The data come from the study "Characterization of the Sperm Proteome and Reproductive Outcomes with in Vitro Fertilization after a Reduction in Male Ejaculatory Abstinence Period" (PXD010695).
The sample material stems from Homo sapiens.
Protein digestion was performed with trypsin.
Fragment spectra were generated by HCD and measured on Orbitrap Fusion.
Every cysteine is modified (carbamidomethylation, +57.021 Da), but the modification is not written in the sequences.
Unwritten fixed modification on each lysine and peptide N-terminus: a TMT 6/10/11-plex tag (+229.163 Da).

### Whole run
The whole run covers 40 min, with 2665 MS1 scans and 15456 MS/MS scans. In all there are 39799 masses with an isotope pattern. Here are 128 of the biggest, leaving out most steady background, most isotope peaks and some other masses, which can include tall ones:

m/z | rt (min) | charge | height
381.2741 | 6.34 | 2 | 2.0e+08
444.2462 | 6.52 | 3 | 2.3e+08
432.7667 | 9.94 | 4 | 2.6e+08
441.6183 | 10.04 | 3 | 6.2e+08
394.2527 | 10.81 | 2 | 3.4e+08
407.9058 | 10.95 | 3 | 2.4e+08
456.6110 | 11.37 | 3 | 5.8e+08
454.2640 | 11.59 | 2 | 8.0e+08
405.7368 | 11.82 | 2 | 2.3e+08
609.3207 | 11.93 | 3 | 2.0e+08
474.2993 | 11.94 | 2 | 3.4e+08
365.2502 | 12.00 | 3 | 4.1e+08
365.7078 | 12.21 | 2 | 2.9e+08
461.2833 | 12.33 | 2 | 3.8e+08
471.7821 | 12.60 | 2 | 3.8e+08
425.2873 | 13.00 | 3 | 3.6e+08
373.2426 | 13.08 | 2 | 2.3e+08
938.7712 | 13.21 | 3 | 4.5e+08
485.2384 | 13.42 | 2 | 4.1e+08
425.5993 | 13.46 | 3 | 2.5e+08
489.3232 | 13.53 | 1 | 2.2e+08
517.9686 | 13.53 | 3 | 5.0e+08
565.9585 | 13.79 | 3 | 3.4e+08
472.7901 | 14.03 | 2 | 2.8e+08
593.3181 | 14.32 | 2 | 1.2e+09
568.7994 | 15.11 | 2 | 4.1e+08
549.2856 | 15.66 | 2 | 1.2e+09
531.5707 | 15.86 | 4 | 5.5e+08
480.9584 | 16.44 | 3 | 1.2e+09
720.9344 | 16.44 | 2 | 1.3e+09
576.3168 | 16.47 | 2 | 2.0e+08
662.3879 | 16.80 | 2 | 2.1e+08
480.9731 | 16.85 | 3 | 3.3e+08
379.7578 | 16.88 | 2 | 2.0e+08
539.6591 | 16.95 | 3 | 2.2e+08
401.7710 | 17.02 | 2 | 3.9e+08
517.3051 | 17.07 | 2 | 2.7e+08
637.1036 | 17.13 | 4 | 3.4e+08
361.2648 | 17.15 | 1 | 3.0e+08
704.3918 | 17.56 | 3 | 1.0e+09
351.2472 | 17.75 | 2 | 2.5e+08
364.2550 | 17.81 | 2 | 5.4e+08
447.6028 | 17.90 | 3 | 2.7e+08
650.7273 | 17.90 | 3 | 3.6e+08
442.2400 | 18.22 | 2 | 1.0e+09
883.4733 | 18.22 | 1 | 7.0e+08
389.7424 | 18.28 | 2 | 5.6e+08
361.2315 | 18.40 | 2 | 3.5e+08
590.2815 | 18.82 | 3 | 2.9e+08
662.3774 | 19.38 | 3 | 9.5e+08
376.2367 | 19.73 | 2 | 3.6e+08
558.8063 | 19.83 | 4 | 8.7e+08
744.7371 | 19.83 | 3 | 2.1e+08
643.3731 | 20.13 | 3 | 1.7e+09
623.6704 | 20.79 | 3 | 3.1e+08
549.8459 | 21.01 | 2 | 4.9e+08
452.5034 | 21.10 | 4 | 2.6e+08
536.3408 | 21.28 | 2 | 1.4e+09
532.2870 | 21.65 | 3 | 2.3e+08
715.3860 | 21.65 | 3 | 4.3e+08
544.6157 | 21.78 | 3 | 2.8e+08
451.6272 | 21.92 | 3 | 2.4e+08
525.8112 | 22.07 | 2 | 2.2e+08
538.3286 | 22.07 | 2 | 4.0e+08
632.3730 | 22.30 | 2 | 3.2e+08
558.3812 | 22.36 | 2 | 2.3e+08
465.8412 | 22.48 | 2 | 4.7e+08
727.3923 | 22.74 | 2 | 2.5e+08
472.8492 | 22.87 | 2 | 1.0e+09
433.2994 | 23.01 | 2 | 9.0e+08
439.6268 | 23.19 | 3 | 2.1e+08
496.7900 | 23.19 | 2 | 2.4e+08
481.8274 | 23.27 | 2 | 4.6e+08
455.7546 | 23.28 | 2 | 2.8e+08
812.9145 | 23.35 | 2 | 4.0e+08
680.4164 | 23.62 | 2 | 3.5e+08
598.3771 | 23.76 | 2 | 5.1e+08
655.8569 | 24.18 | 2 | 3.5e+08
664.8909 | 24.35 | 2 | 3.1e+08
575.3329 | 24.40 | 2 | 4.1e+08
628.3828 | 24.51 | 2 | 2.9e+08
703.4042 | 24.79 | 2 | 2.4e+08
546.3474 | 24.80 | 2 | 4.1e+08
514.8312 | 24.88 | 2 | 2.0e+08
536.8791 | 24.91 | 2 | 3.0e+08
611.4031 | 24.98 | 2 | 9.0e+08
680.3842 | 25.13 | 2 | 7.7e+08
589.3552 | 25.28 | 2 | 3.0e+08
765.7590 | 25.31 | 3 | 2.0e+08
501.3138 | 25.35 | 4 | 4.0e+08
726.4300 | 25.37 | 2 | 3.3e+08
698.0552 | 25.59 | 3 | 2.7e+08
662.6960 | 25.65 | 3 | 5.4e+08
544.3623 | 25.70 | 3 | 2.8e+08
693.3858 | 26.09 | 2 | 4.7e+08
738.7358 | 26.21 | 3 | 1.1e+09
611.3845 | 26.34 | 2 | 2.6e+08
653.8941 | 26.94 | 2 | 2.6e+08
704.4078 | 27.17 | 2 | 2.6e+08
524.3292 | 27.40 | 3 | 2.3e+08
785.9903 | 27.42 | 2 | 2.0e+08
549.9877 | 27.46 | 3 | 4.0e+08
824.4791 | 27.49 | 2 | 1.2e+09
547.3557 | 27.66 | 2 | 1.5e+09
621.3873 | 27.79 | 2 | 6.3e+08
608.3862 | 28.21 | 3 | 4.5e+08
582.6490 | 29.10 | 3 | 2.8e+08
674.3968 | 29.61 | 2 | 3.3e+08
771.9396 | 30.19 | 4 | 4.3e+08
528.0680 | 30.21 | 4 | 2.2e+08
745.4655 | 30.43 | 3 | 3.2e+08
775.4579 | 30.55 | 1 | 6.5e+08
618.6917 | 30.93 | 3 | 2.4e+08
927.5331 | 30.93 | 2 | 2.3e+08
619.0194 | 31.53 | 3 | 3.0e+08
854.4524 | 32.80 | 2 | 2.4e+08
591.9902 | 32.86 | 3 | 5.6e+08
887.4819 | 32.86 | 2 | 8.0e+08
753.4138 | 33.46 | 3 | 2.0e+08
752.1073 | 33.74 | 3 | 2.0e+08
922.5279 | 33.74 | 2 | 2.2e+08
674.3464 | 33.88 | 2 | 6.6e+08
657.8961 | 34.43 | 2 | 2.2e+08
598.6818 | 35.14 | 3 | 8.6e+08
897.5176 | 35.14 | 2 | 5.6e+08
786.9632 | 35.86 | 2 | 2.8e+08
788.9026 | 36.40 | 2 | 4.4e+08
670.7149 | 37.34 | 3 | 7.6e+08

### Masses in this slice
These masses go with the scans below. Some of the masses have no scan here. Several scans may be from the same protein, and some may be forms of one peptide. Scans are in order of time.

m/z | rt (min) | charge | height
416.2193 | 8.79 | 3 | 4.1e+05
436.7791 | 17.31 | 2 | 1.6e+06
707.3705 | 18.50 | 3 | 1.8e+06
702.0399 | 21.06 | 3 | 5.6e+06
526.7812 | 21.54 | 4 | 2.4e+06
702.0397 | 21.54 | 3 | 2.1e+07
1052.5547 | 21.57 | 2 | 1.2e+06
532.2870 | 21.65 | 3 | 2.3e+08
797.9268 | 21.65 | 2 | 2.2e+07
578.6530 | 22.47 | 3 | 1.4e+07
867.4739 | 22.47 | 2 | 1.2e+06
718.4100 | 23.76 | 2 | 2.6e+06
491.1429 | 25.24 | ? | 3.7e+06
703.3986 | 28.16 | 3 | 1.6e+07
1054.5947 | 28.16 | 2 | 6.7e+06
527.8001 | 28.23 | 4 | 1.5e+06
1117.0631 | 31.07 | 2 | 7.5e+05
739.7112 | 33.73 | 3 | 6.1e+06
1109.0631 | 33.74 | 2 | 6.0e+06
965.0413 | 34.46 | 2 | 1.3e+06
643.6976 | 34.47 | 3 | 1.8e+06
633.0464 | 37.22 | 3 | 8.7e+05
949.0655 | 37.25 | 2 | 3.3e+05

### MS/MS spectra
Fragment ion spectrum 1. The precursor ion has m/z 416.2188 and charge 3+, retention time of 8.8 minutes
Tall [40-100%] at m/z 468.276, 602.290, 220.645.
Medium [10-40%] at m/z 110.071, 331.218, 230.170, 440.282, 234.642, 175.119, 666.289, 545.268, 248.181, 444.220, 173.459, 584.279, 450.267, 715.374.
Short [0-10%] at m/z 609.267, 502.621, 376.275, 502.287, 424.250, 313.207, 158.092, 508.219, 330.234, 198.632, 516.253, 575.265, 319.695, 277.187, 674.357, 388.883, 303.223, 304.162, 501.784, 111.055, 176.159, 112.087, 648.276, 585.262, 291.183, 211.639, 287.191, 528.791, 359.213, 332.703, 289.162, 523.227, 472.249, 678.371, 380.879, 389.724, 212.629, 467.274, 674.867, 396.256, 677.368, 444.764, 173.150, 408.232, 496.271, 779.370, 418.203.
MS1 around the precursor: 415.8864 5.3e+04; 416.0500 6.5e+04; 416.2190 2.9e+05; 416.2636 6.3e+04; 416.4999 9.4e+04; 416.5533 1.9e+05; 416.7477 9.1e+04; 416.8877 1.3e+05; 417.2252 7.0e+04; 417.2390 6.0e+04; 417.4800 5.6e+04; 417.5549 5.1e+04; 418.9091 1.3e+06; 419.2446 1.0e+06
Annotated peaks: y1 175.119, y2 304.162, y4 508.219, y5 609.267, y6 666.289, y7 779.370, b1 331.218, b2 468.276, b2++ 234.642, b3++ 291.183, b4++ 319.695, b7++ 472.249, y1-NH3 158.092, y4-CH4SO 444.220, y5-CH4SO 545.268, y6-CH4SO 602.290, y6-H2O 648.276, y7-CH4SO 715.374, b2-H2O 450.267, b6-H2O++ 389.724, a1 303.223, a2 440.282, imm(H) 110.071, imm(R-NH3) 112.087, cleaved tag 230.170
Top candidate: THLGTGM(+15.99)ER, very strong
Source protein: Focal adhesion kinase 1 (PTK2, Q05397)

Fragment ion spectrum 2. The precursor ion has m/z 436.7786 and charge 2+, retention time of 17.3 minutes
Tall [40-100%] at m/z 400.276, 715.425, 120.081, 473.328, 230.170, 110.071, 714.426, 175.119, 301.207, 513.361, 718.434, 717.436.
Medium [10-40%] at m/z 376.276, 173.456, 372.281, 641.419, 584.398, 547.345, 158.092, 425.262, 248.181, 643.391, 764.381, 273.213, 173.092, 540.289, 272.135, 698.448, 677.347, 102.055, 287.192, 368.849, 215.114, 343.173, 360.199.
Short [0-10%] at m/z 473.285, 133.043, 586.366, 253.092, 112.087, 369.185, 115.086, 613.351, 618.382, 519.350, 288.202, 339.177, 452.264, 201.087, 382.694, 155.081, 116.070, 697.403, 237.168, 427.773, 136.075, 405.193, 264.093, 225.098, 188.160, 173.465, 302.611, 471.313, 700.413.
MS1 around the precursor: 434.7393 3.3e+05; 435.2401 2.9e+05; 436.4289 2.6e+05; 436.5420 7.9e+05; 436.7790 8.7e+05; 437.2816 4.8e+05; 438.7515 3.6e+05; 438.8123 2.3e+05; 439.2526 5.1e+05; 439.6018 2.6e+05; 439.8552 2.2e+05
Annotated peaks: y1 175.119, y4 360.199, y5 473.285, y6 586.366, b1 287.192, b2 400.276, b3 513.361, b4 584.398, b5 641.419, y1-NH3 158.092, y2-NH3 215.114, y3-NH3 272.135, y4-NH3 343.173, a2 372.281, precursor-H2O++ 427.773, imm(R-NH3) 112.087, cleaved tag 230.170
Top candidate: GLLAGGR, very strong
Source protein: Chaperone Ric-8B (RIC8B, Q9NVN3)

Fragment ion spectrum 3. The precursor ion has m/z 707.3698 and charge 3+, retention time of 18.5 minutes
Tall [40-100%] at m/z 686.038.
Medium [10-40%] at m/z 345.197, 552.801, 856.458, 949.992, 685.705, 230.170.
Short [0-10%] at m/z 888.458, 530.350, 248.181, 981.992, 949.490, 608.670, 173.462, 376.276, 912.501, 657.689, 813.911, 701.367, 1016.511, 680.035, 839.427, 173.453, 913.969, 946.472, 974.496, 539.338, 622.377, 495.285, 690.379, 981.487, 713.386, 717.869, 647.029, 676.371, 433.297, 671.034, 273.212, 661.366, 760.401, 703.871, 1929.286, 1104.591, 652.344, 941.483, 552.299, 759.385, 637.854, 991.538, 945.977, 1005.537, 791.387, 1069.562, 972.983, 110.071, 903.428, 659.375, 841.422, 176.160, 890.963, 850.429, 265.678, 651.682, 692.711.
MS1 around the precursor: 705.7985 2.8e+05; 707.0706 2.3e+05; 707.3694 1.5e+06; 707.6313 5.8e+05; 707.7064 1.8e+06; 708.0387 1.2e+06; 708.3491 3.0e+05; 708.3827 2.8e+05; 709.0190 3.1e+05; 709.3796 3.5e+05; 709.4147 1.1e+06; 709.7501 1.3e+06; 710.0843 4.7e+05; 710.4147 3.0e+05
Annotated peaks: y1 376.276, y2 539.338, y5 903.428, y6 1016.511, y11++ 888.458, b1 345.197, b5++ 495.285, b6 1104.591, b6++ 552.801, b8++ 637.854, b9++ 717.869, b10++ 791.387, y3-CH4SO 622.377, y5-CH4SO 839.427, y11-CH4SO++ 856.458, precursor-CH4SO+++ 686.038, precursor-H2O+++ 701.367, cleaved tag 230.170
Top candidate: N(+0.98)GKTEDLGCM(+15.99)YK, very strong
Source protein: Cullin-3 (CUL3, Q13618)

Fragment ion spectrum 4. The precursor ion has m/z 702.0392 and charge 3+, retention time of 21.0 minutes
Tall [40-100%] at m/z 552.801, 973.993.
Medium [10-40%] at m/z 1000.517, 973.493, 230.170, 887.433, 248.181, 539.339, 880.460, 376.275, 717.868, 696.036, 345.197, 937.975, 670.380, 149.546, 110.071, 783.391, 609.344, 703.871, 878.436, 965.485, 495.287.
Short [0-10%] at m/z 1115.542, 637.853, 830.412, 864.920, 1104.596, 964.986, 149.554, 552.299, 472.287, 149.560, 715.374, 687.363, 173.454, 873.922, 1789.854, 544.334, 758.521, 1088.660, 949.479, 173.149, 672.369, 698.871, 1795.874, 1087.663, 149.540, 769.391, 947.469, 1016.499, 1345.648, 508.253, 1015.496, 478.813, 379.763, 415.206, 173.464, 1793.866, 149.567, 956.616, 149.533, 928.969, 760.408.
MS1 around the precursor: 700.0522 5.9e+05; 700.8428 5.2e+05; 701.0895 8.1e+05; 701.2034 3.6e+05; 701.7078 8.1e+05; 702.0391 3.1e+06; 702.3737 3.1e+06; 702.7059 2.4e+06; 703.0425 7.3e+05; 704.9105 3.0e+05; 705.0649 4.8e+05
Compared with scan 3, this peptide measures about 15.99 Da lighter. Recurring here: that scan's b1, b5++, b6, b6++, b8++, b9++, y1 and y2. Moved by the same mass, divided by the ion's charge: that scan's b10++ to 783.391, y5 to 887.433, y6 to 1000.517, y11++ to 880.460.
Annotated peaks: y1 376.275, y2 539.339, y3 670.380, y4 830.412, y5 887.433, y6 1000.517, y7 1115.542, y11++ 880.460, b1 345.197, b5++ 495.287, b6 1104.596, b6++ 552.801, b7++ 609.344, b8++ 637.853, b9++ 717.868, b10++ 783.391, b11++ 864.920, precursor-H2O+++ 696.036, cleaved tag 230.170
Top candidate: N(+0.98)GKTEDLGCMYK, very strong
Source protein: Cullin-3 (CUL3, Q13618)

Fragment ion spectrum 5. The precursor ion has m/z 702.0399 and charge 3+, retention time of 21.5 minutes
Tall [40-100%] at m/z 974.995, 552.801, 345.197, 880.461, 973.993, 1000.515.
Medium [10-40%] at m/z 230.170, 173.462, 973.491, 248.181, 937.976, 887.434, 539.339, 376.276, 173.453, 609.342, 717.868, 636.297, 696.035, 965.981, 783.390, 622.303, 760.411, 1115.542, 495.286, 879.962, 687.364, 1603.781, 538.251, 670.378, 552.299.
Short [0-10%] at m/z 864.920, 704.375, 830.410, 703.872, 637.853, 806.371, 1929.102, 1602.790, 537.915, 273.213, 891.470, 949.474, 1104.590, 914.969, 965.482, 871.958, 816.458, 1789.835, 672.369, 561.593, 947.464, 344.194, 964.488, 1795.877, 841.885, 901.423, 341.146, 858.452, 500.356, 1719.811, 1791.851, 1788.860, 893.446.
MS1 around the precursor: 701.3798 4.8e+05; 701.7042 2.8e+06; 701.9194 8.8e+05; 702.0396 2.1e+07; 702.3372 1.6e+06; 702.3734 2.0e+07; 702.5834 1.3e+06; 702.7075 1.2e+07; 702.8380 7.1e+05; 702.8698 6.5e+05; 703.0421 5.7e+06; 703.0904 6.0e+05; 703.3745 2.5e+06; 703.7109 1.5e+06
The same precursor as scan 4. Recurring here: scan 4's y1, y2, y3, y4, y5, y6, y7 and y11++.
Annotated peaks: y1 376.276, y2 539.339, y3 670.378, y4 830.410, y5 887.434, y6 1000.515, y7 1115.542, y11++ 880.461, b1 345.197, b5++ 495.286, b6 1104.590, b6++ 552.801, b7++ 609.342, b8++ 637.853, b9++ 717.868, b10++ 783.390, b11++ 864.920, precursor-H2O+++ 696.035, cleaved tag 230.170
Top candidate: N(+0.98)GKTEDLGCMYK, very strong
Source protein: Cullin-3 (CUL3, Q13618)

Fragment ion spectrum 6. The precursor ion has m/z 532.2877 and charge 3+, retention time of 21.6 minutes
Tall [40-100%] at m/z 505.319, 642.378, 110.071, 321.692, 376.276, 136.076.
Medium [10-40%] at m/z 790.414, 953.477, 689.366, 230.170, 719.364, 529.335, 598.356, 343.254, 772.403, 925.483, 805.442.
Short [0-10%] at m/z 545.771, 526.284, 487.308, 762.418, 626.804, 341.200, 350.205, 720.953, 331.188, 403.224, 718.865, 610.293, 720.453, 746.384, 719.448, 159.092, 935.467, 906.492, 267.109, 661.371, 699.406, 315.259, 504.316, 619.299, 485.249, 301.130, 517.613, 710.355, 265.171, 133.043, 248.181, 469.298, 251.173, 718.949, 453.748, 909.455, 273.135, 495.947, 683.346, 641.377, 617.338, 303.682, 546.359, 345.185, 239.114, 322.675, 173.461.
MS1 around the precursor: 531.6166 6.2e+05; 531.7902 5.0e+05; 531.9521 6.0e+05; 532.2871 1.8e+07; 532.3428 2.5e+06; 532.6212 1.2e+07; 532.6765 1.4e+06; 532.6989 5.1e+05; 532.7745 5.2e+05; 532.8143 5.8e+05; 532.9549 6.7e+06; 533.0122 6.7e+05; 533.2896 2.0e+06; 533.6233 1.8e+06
Annotated peaks: y1 376.276, y2 505.319, y3 642.378, y3++ 321.692, y4 805.442, y4++ 403.224, y5 906.492, y5++ 453.748, y7++ 626.804, b1 343.254, b2 529.335, b3 689.366, b4 790.414, b5 953.477, b6++ 545.771, b7++ 610.293, y2-H2O 487.308, b4-H2O 772.403, b5-H2O 935.467, a1 315.259, a3 661.371, a4 762.418, a5 925.483, precursor-H2O+++ 526.284, internal HE-CO 239.114, internal HE 267.109, internal YH-CO 273.135, internal YH 301.130, imm(H) 110.071, imm(C(cam)) 133.043, imm(Y) 136.076, imm(W) 159.092, cleaved tag 230.170
Top candidate: LWCTYHEK, very strong
Source protein: Aldo-keto reductase family 1 member B1 (AKR1B1, P15121)

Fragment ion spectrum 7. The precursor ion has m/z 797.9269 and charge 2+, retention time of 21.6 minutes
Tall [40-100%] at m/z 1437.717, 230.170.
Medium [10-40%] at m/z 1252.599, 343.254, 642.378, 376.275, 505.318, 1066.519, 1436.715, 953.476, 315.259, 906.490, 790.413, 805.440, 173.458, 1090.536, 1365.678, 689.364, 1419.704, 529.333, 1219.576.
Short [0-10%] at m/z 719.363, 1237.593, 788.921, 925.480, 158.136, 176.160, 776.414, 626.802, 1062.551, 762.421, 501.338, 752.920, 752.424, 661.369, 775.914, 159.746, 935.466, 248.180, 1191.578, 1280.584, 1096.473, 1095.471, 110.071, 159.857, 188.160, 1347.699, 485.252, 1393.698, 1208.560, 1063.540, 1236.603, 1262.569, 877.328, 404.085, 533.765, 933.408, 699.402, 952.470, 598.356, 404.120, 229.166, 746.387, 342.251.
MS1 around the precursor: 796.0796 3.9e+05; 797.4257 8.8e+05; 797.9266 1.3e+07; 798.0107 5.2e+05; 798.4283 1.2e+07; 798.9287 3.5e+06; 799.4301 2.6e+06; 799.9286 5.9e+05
The same neutral mass as scan 6, at another charge and at about the same time. The peaks in common include that scan's b4, b5, y1, y2, y3, y4, y5 and y7++.
Annotated peaks: y1 376.275, y2 505.318, y3 642.378, y4 805.440, y5 906.490, y6 1066.519, y6++ 533.765, y7 1252.599, y7++ 626.802, b1 343.254, b2 529.333, b3 689.364, b4 790.413, b5 953.476, b6 1090.536, b7 1219.576, b5-H2O 935.466, a1 315.259, a2 501.338, a3 661.369, a4 762.421, a5 925.480, a7 1191.578, precursor-H2O++ 788.921, imm(H) 110.071, cleaved tag 230.170
Top candidate: LWCTYHEK, very strong
Source protein: Aldo-keto reductase family 1 member B1 (AKR1B1, P15121)

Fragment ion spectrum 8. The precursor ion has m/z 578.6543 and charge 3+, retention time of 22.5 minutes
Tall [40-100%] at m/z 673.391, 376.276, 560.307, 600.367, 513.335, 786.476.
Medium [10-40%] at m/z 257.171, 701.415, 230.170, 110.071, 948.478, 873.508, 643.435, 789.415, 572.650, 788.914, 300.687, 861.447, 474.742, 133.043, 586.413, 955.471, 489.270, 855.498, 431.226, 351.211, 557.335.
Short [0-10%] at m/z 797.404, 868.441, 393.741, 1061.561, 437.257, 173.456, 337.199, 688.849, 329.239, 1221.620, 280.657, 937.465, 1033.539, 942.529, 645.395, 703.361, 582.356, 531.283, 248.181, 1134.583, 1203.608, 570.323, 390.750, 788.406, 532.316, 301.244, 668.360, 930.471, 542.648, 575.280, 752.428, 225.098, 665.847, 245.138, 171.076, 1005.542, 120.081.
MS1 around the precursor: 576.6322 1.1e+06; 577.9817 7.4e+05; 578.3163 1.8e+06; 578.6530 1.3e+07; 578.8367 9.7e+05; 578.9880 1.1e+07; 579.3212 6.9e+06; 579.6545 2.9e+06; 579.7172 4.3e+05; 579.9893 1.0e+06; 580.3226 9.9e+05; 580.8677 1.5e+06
Annotated peaks: y1 376.276, y2 513.335, y2++ 257.171, y3 600.367, y3++ 300.687, y4 701.415, y4++ 351.211, y5 861.447, y5++ 431.226, y6 948.478, y6++ 474.742, y7 1061.561, y7++ 531.283, y10++ 703.361, b1 329.239, b2 489.270, b3 560.307, b4 673.391, b5 786.476, b6 873.508, b7 1033.539, b8 1134.583, b9 1221.620, y3-H2O 582.356, y6-H2O 930.471, b6-H2O 855.498, b9-H2O 1203.608, a1 301.244, a3 532.316, a4 645.395, a7 1005.542, precursor-H2O+++ 572.650, internal SH 225.098, imm(H) 110.071, imm(C(cam)) 133.043, cleaved tag 230.170
Top candidate: VCALLSCTSHK, very strong
Source protein: Aldo-keto reductase family 1 member B1 (AKR1B1, P15121)

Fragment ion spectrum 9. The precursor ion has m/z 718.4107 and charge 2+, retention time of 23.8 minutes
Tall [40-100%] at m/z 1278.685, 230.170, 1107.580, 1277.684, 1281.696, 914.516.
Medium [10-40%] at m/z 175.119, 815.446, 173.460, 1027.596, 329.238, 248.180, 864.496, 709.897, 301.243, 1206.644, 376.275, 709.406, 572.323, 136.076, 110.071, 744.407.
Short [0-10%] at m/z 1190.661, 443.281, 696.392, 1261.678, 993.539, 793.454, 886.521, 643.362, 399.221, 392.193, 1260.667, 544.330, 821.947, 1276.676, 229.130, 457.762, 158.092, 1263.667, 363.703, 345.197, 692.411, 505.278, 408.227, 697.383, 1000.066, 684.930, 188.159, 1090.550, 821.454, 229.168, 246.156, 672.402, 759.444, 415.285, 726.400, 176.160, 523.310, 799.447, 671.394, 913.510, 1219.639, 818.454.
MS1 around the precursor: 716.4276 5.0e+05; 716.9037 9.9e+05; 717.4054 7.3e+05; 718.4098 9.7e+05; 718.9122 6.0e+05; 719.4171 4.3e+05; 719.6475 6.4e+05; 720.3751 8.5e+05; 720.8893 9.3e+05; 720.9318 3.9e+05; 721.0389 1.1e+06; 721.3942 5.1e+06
Annotated peaks: y1 175.119, y2 246.156, y6 692.411, y7 793.454, y8 864.496, y9 993.539, y10 1107.580, b1 329.238, b2 443.281, b3 572.323, b4 643.362, b5 744.407, b6 815.446, b7 914.516, b8 1027.596, b9 1190.661, y1-NH3 158.092, y2-NH3 229.130, y3-NH3 392.193, y4-NH3 505.278, y10-NH3 1090.550, b5-H2O 726.400, a1 301.243, a2 415.285, a3 544.330, a7 886.521, precursor-H2O++ 709.406, precursor-NH3++ 709.897, imm(Y) 136.076, cleaved tag 230.170
Top candidate: VNEATAVLYAR, very strong
Source protein: Zinc finger ZZ-type and EF-hand domain-containing protein 1 (ZZEF1, O43149)

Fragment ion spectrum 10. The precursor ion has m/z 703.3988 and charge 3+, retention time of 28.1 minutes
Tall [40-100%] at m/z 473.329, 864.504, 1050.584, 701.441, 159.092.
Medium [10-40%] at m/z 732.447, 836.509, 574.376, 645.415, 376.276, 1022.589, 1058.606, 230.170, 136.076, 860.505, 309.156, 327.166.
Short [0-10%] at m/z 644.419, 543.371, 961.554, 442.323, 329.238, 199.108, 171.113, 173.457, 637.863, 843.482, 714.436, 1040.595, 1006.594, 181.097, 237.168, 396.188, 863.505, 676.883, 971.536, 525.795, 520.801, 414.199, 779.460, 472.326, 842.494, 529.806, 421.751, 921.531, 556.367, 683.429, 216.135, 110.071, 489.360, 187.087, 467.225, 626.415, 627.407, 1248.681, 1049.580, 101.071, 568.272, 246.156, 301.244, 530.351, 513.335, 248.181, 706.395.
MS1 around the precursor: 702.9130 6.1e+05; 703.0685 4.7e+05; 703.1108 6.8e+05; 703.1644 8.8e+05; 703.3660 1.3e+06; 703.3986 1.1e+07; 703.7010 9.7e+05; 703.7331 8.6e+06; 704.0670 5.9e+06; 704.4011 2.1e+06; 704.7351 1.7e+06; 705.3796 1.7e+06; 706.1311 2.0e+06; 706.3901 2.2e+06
Annotated peaks: y1 376.276, y2 473.329, y2++ 237.168, y3 574.376, y4 645.415, y5 732.447, y6 860.505, y7 961.554, y8 1058.606, y8++ 529.806, b1 329.238, b2 442.323, b3 543.371, b4 644.419, b5 701.441, b6 864.504, b7 1050.584, b9 1248.681, y3-H2O 556.367, y4-H2O 627.407, y5-H2O 714.436, y6-H2O 842.494, y6-NH3 843.482, y6-H2O++ 421.751, y8-H2O 1040.595, y8-H2O++ 520.801, b5-H2O 683.429, a1 301.244, a6 836.509, a7 1022.589, internal PT-CO 171.113, internal PT-H2O 181.097, internal PT 199.108, internal PTQ-H2O 309.156, internal PTQ 327.166, internal PTQS 414.199, imm(Q) 101.071, imm(Y) 136.076, imm(W) 159.092, cleaved tag 230.170
Top candidate: VLTTGYWPTQSATPK, very strong
Source protein: Cullin-3 (CUL3, Q13618)

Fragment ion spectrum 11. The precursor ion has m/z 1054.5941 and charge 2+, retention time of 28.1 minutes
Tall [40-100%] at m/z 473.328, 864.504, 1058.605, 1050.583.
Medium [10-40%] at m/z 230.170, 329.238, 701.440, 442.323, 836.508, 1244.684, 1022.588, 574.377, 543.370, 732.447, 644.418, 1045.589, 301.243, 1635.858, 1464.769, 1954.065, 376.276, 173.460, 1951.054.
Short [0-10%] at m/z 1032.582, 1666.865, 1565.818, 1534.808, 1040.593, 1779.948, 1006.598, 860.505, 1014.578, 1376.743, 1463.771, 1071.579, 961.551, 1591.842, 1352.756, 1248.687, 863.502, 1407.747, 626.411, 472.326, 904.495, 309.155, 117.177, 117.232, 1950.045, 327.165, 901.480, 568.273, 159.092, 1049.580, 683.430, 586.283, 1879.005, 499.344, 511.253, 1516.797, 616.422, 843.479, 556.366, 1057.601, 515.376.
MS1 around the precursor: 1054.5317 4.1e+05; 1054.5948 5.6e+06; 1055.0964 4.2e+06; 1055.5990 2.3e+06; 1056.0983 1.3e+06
The same neutral mass as scan 10, in a different charge state and at about the same time. Shared peaks include scan 10's b9, y1, y2, y3, y5, y6, y7 and y8.
Annotated peaks: y1 376.276, y2 473.328, y3 574.377, y5 732.447, y6 860.505, y7 961.551, y8 1058.605, y9 1244.684, y10 1407.747, y11 1464.769, y12 1565.818, y13 1666.865, y14 1779.948, b1 329.238, b2 442.323, b3 543.370, b4 644.418, b5 701.440, b6 864.504, b7 1050.583, b9 1248.687, b10 1376.743, b11 1463.771, b12 1534.808, b13 1635.858, y3-H2O 556.366, y6-NH3 843.479, y8-H2O 1040.593, b4-H2O 626.411, b5-H2O 683.430, b12-H2O 1516.797, a1 301.243, a3 515.376, a4 616.422, a6 836.508, a7 1022.588, precursor-H2O++ 1045.589, internal PTQ-H2O 309.155, internal PTQ 327.165, internal PTQSAT 586.283, imm(W) 159.092, cleaved tag 230.170
Top candidate: VLTTGYWPTQSATPK, very strong
Source protein: Cullin-3 (CUL3, Q13618)

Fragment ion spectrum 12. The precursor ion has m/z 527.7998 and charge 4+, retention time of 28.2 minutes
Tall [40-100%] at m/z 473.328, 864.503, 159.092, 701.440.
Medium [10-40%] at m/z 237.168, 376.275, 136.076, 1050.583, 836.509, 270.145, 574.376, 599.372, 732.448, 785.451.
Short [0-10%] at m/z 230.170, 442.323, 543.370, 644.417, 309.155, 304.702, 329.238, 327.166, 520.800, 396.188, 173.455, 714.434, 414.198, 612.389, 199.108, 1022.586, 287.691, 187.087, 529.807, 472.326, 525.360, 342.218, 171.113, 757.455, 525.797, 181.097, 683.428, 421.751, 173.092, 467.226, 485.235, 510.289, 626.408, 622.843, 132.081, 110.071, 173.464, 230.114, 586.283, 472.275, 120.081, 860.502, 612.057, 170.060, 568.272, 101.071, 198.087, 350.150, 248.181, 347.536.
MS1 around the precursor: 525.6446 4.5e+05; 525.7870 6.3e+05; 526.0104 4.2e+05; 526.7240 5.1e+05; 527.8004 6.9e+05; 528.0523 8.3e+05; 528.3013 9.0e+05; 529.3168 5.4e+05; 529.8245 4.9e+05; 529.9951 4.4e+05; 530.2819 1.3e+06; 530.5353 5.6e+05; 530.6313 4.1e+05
Same neutral mass as scan 11, at another charge and at about the same time. Shared peaks include that scan's b5, b6, b7, y1, y2, y3, y5 and y6.
Annotated peaks: y1 376.275, y2 473.328, y2++ 237.168, y3 574.376, y3++ 287.691, y5 732.448, y6 860.502, y8++ 529.807, y9++ 622.843, b1 329.238, b2 442.323, b3 543.370, b4 644.417, b5 701.440, b6 864.503, b7 1050.583, y5-H2O 714.434, y6-H2O++ 421.751, y7-H2O++ 472.275, y8-H2O++ 520.800, b3-H2O 525.360, b4-H2O 626.408, b5-H2O 683.428, a6 836.509, a7 1022.586, internal PT-CO 171.113, internal AT 173.092, internal PT-H2O 181.097, internal PT 199.108, internal TQ 230.114, internal ATP 270.145, internal PTQ-H2O 309.155, internal PTQ 327.166, internal YW 350.150, internal PTQS 414.198, internal PTQSA 485.235, internal PTQSAT 586.283, imm(Q) 101.071, imm(Y) 136.076, imm(W) 159.092, cleaved tag 230.170
Top candidate: VLTTGYWPTQSATPK, very strong
Source protein: Cullin-3 (CUL3, Q13618)

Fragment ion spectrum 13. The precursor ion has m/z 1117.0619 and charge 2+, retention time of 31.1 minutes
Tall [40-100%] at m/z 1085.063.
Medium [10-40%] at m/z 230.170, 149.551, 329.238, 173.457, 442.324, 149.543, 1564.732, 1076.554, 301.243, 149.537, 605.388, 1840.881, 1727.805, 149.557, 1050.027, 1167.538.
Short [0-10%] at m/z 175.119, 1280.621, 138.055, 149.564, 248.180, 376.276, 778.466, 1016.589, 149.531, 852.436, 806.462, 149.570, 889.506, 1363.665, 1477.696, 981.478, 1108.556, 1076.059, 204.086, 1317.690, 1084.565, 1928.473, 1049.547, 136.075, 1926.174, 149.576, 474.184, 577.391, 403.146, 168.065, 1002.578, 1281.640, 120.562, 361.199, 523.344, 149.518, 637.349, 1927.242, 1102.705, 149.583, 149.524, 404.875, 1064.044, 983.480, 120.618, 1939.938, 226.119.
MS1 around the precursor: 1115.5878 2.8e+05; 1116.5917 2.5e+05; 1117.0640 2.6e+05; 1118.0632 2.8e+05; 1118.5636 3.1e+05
Annotated peaks: y1 175.119, y2 361.199, y4 637.349, y6 852.436, y7 981.478, y9 1167.538, y10 1280.621, b1 329.238, b2 442.324, b3 605.388, b5 806.462, y11-CH4SO 1363.665, y13-CH4SO 1564.732, y14-CH4SO 1727.805, y15-CH4SO 1840.881, b7-CH4SO 1002.578, b7-NH3 1049.547, b10-CH4SO 1317.690, a1 301.243, a3 577.391, a5 778.466, precursor-CH4SO++ 1085.063, precursor-NH3++ 1108.556, internal EENT 474.184, imm(Y) 136.075, cleaved tag 230.170
Top candidate: VLYSNM(+15.99)LGEENTYLWR, very strong
Source protein: Solute carrier family 25 member 3 (SLC25A3, Q00325)

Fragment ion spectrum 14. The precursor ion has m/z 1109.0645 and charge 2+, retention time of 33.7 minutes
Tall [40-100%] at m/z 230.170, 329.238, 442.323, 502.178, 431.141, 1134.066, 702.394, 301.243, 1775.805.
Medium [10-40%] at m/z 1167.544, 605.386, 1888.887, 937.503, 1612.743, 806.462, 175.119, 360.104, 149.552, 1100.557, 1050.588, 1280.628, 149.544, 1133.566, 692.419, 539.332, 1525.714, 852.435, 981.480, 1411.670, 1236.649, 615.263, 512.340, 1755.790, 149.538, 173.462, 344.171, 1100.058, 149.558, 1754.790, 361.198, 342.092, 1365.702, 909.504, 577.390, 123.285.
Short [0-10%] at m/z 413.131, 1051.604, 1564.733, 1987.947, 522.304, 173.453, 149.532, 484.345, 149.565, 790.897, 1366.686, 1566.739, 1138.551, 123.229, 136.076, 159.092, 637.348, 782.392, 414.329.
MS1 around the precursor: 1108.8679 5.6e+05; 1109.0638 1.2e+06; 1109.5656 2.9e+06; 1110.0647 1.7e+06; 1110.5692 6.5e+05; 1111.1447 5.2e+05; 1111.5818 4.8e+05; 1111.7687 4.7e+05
Compared with scan 13, the neutral mass is about 15.99 Da lighter. The peaks in common include that scan's b5, y1, y2, y4, y6, y7, y9 and y10.
Annotated peaks: y1 175.119, y2 361.198, y4 637.348, y6 852.435, y7 981.480, y9 1167.544, y10 1280.628, y11 1411.670, y12 1525.714, y13 1612.743, y14 1775.805, y15 1888.887, b1 329.238, b2 442.323, b3 605.386, b4 692.419, b5 806.462, b6 937.503, b7 1050.588, b9 1236.649, b10 1365.702, y2-NH3 344.171, a1 301.243, a2 414.329, a3 577.390, a6 909.504, precursor-H2O++ 1100.058, precursor-NH3++ 1100.557, imm(Y) 136.076, imm(W) 159.092, cleaved tag 230.170
Top candidate: VLYSNMLGEENTYLWR, very strong
Source protein: Solute carrier family 25 member 3 (SLC25A3, Q00325)

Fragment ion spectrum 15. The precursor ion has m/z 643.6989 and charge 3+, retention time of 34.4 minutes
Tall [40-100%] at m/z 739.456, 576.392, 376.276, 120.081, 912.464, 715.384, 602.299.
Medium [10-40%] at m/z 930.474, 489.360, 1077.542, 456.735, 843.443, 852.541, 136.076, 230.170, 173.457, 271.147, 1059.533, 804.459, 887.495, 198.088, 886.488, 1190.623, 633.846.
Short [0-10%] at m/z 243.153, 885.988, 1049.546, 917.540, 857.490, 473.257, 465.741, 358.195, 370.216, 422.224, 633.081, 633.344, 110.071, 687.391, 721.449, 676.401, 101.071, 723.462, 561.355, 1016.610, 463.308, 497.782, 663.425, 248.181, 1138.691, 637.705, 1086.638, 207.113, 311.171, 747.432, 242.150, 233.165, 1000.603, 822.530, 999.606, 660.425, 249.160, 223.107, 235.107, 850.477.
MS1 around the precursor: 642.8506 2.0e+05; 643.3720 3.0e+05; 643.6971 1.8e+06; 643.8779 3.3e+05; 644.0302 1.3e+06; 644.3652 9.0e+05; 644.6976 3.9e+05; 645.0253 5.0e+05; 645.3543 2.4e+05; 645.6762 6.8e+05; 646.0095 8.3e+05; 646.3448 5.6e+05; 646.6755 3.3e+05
Annotated peaks: y1 376.276, y2 489.360, y3 576.392, y4 739.456, y5 852.541, y6 999.606, y7 1086.638, b2 473.257, b3 602.299, b4 715.384, b5 843.443, b6 930.474, b7 1077.542, b8 1190.623, y4-H2O 721.449, b6-H2O 912.464, b7-H2O 1059.533, a4 687.391, a7 1049.546, internal SF-CO 207.113, internal SF 235.107, internal IQ 242.150, imm(Q) 101.071, imm(F) 120.081, imm(Y) 136.076, cleaved tag 230.170, y6 iso1 1000.603
Top candidate: NEEIQSFIYSLK, very strong
Source protein: Fibronectin type III and SPRY domain-containing protein 1 (FSD1, Q9BTV5)

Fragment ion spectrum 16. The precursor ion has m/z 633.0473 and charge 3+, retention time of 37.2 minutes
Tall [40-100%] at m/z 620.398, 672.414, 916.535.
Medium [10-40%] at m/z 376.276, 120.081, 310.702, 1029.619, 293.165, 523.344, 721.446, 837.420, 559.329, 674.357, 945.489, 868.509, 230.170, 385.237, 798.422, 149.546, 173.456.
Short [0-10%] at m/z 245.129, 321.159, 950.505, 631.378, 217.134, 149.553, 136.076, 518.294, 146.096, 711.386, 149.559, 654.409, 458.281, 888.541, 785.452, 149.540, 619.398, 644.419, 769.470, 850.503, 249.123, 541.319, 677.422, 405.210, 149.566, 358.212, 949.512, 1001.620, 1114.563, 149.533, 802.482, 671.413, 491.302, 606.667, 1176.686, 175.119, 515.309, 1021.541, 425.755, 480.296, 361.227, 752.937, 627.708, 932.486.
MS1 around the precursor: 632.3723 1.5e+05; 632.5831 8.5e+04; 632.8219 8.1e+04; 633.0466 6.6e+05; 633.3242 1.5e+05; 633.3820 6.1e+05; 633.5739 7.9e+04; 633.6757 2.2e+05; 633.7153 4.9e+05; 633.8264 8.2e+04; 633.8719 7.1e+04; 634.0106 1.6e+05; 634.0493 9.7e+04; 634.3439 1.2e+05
Annotated peaks: y1 376.276, y2 523.344, y3 620.398, y3++ 310.702, y4 721.446, y4++ 361.227, y5 868.509, y6++ 491.302, b2 458.281, b3 559.329, b4 672.414, b5 769.470, b6 916.535, b7 1029.619, b8 1176.686, y5-H2O 850.503, y5-H2O++ 425.755, b3-H2O 541.319, a4 644.419, a6 888.541, a7 1001.620, internal PF-CO 217.134, internal PF 245.129, internal FT 249.123, internal LPF 358.212, imm(F) 120.081, cleaved tag 230.170
Top candidate: EVTLPFLFTPFK, very strong
Source protein: GPI ethanolamine phosphate transferase 1 (PIGN, O95427)

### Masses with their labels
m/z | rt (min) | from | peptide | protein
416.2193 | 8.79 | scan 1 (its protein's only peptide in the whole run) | THLGTGM(+15.99)ER | PTK2 (rests on one peptide)
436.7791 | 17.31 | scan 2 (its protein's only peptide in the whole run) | GLLAGGR | RIC8B (rests on one peptide)
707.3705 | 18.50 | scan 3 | N(+0.98)GKTEDLGCM(+15.99)YK | CUL3
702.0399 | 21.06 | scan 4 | N(+0.98)GKTEDLGCMYK | CUL3
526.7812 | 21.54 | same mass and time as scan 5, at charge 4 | N(+0.98)GKTEDLGCMYK | CUL3
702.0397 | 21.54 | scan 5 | N(+0.98)GKTEDLGCMYK | CUL3
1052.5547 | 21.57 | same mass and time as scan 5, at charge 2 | N(+0.98)GKTEDLGCMYK | CUL3
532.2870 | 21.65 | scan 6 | LWCTYHEK | AKR1B1
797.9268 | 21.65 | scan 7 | LWCTYHEK | AKR1B1
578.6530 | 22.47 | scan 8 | VCALLSCTSHK | AKR1B1
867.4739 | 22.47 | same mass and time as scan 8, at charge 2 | VCALLSCTSHK | AKR1B1
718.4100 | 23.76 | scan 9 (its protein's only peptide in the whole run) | VNEATAVLYAR | ZZEF1 (rests on one peptide)
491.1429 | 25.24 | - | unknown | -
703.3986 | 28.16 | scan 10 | VLTTGYWPTQSATPK | CUL3
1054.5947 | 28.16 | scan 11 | VLTTGYWPTQSATPK | CUL3
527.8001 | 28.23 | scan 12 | VLTTGYWPTQSATPK | CUL3
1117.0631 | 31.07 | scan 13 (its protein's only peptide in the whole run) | VLYSNM(+15.99)LGEENTYLWR | SLC25A3 (rests on one peptide)
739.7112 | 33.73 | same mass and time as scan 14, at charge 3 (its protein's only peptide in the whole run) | VLYSNMLGEENTYLWR | SLC25A3 (rests on one peptide)
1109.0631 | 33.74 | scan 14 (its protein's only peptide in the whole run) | VLYSNMLGEENTYLWR | SLC25A3 (rests on one peptide)
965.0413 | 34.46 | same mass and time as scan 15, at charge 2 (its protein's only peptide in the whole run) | NEEIQSFIYSLK | FSD1 (rests on one peptide)
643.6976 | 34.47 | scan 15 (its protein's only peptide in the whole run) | NEEIQSFIYSLK | FSD1 (rests on one peptide)
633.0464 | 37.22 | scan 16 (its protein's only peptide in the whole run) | EVTLPFLFTPFK | PIGN (rests on one peptide)
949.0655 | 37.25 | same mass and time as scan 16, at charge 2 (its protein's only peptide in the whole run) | EVTLPFLFTPFK | PIGN (rests on one peptide)

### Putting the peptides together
- Scans 3, 4, 5, 10, 11 and 12: 2 peptides of Cullin-3 (CUL3, Q13618). These scans cover residues 290-301 and 507-521 of its 768 residues.
- Scans 6, 7 and 8: 2 peptides of Aldo-keto reductase family 1 member B1 (AKR1B1, P15121). These scans cover residues 79-86 and 298-308 of its 316 residues.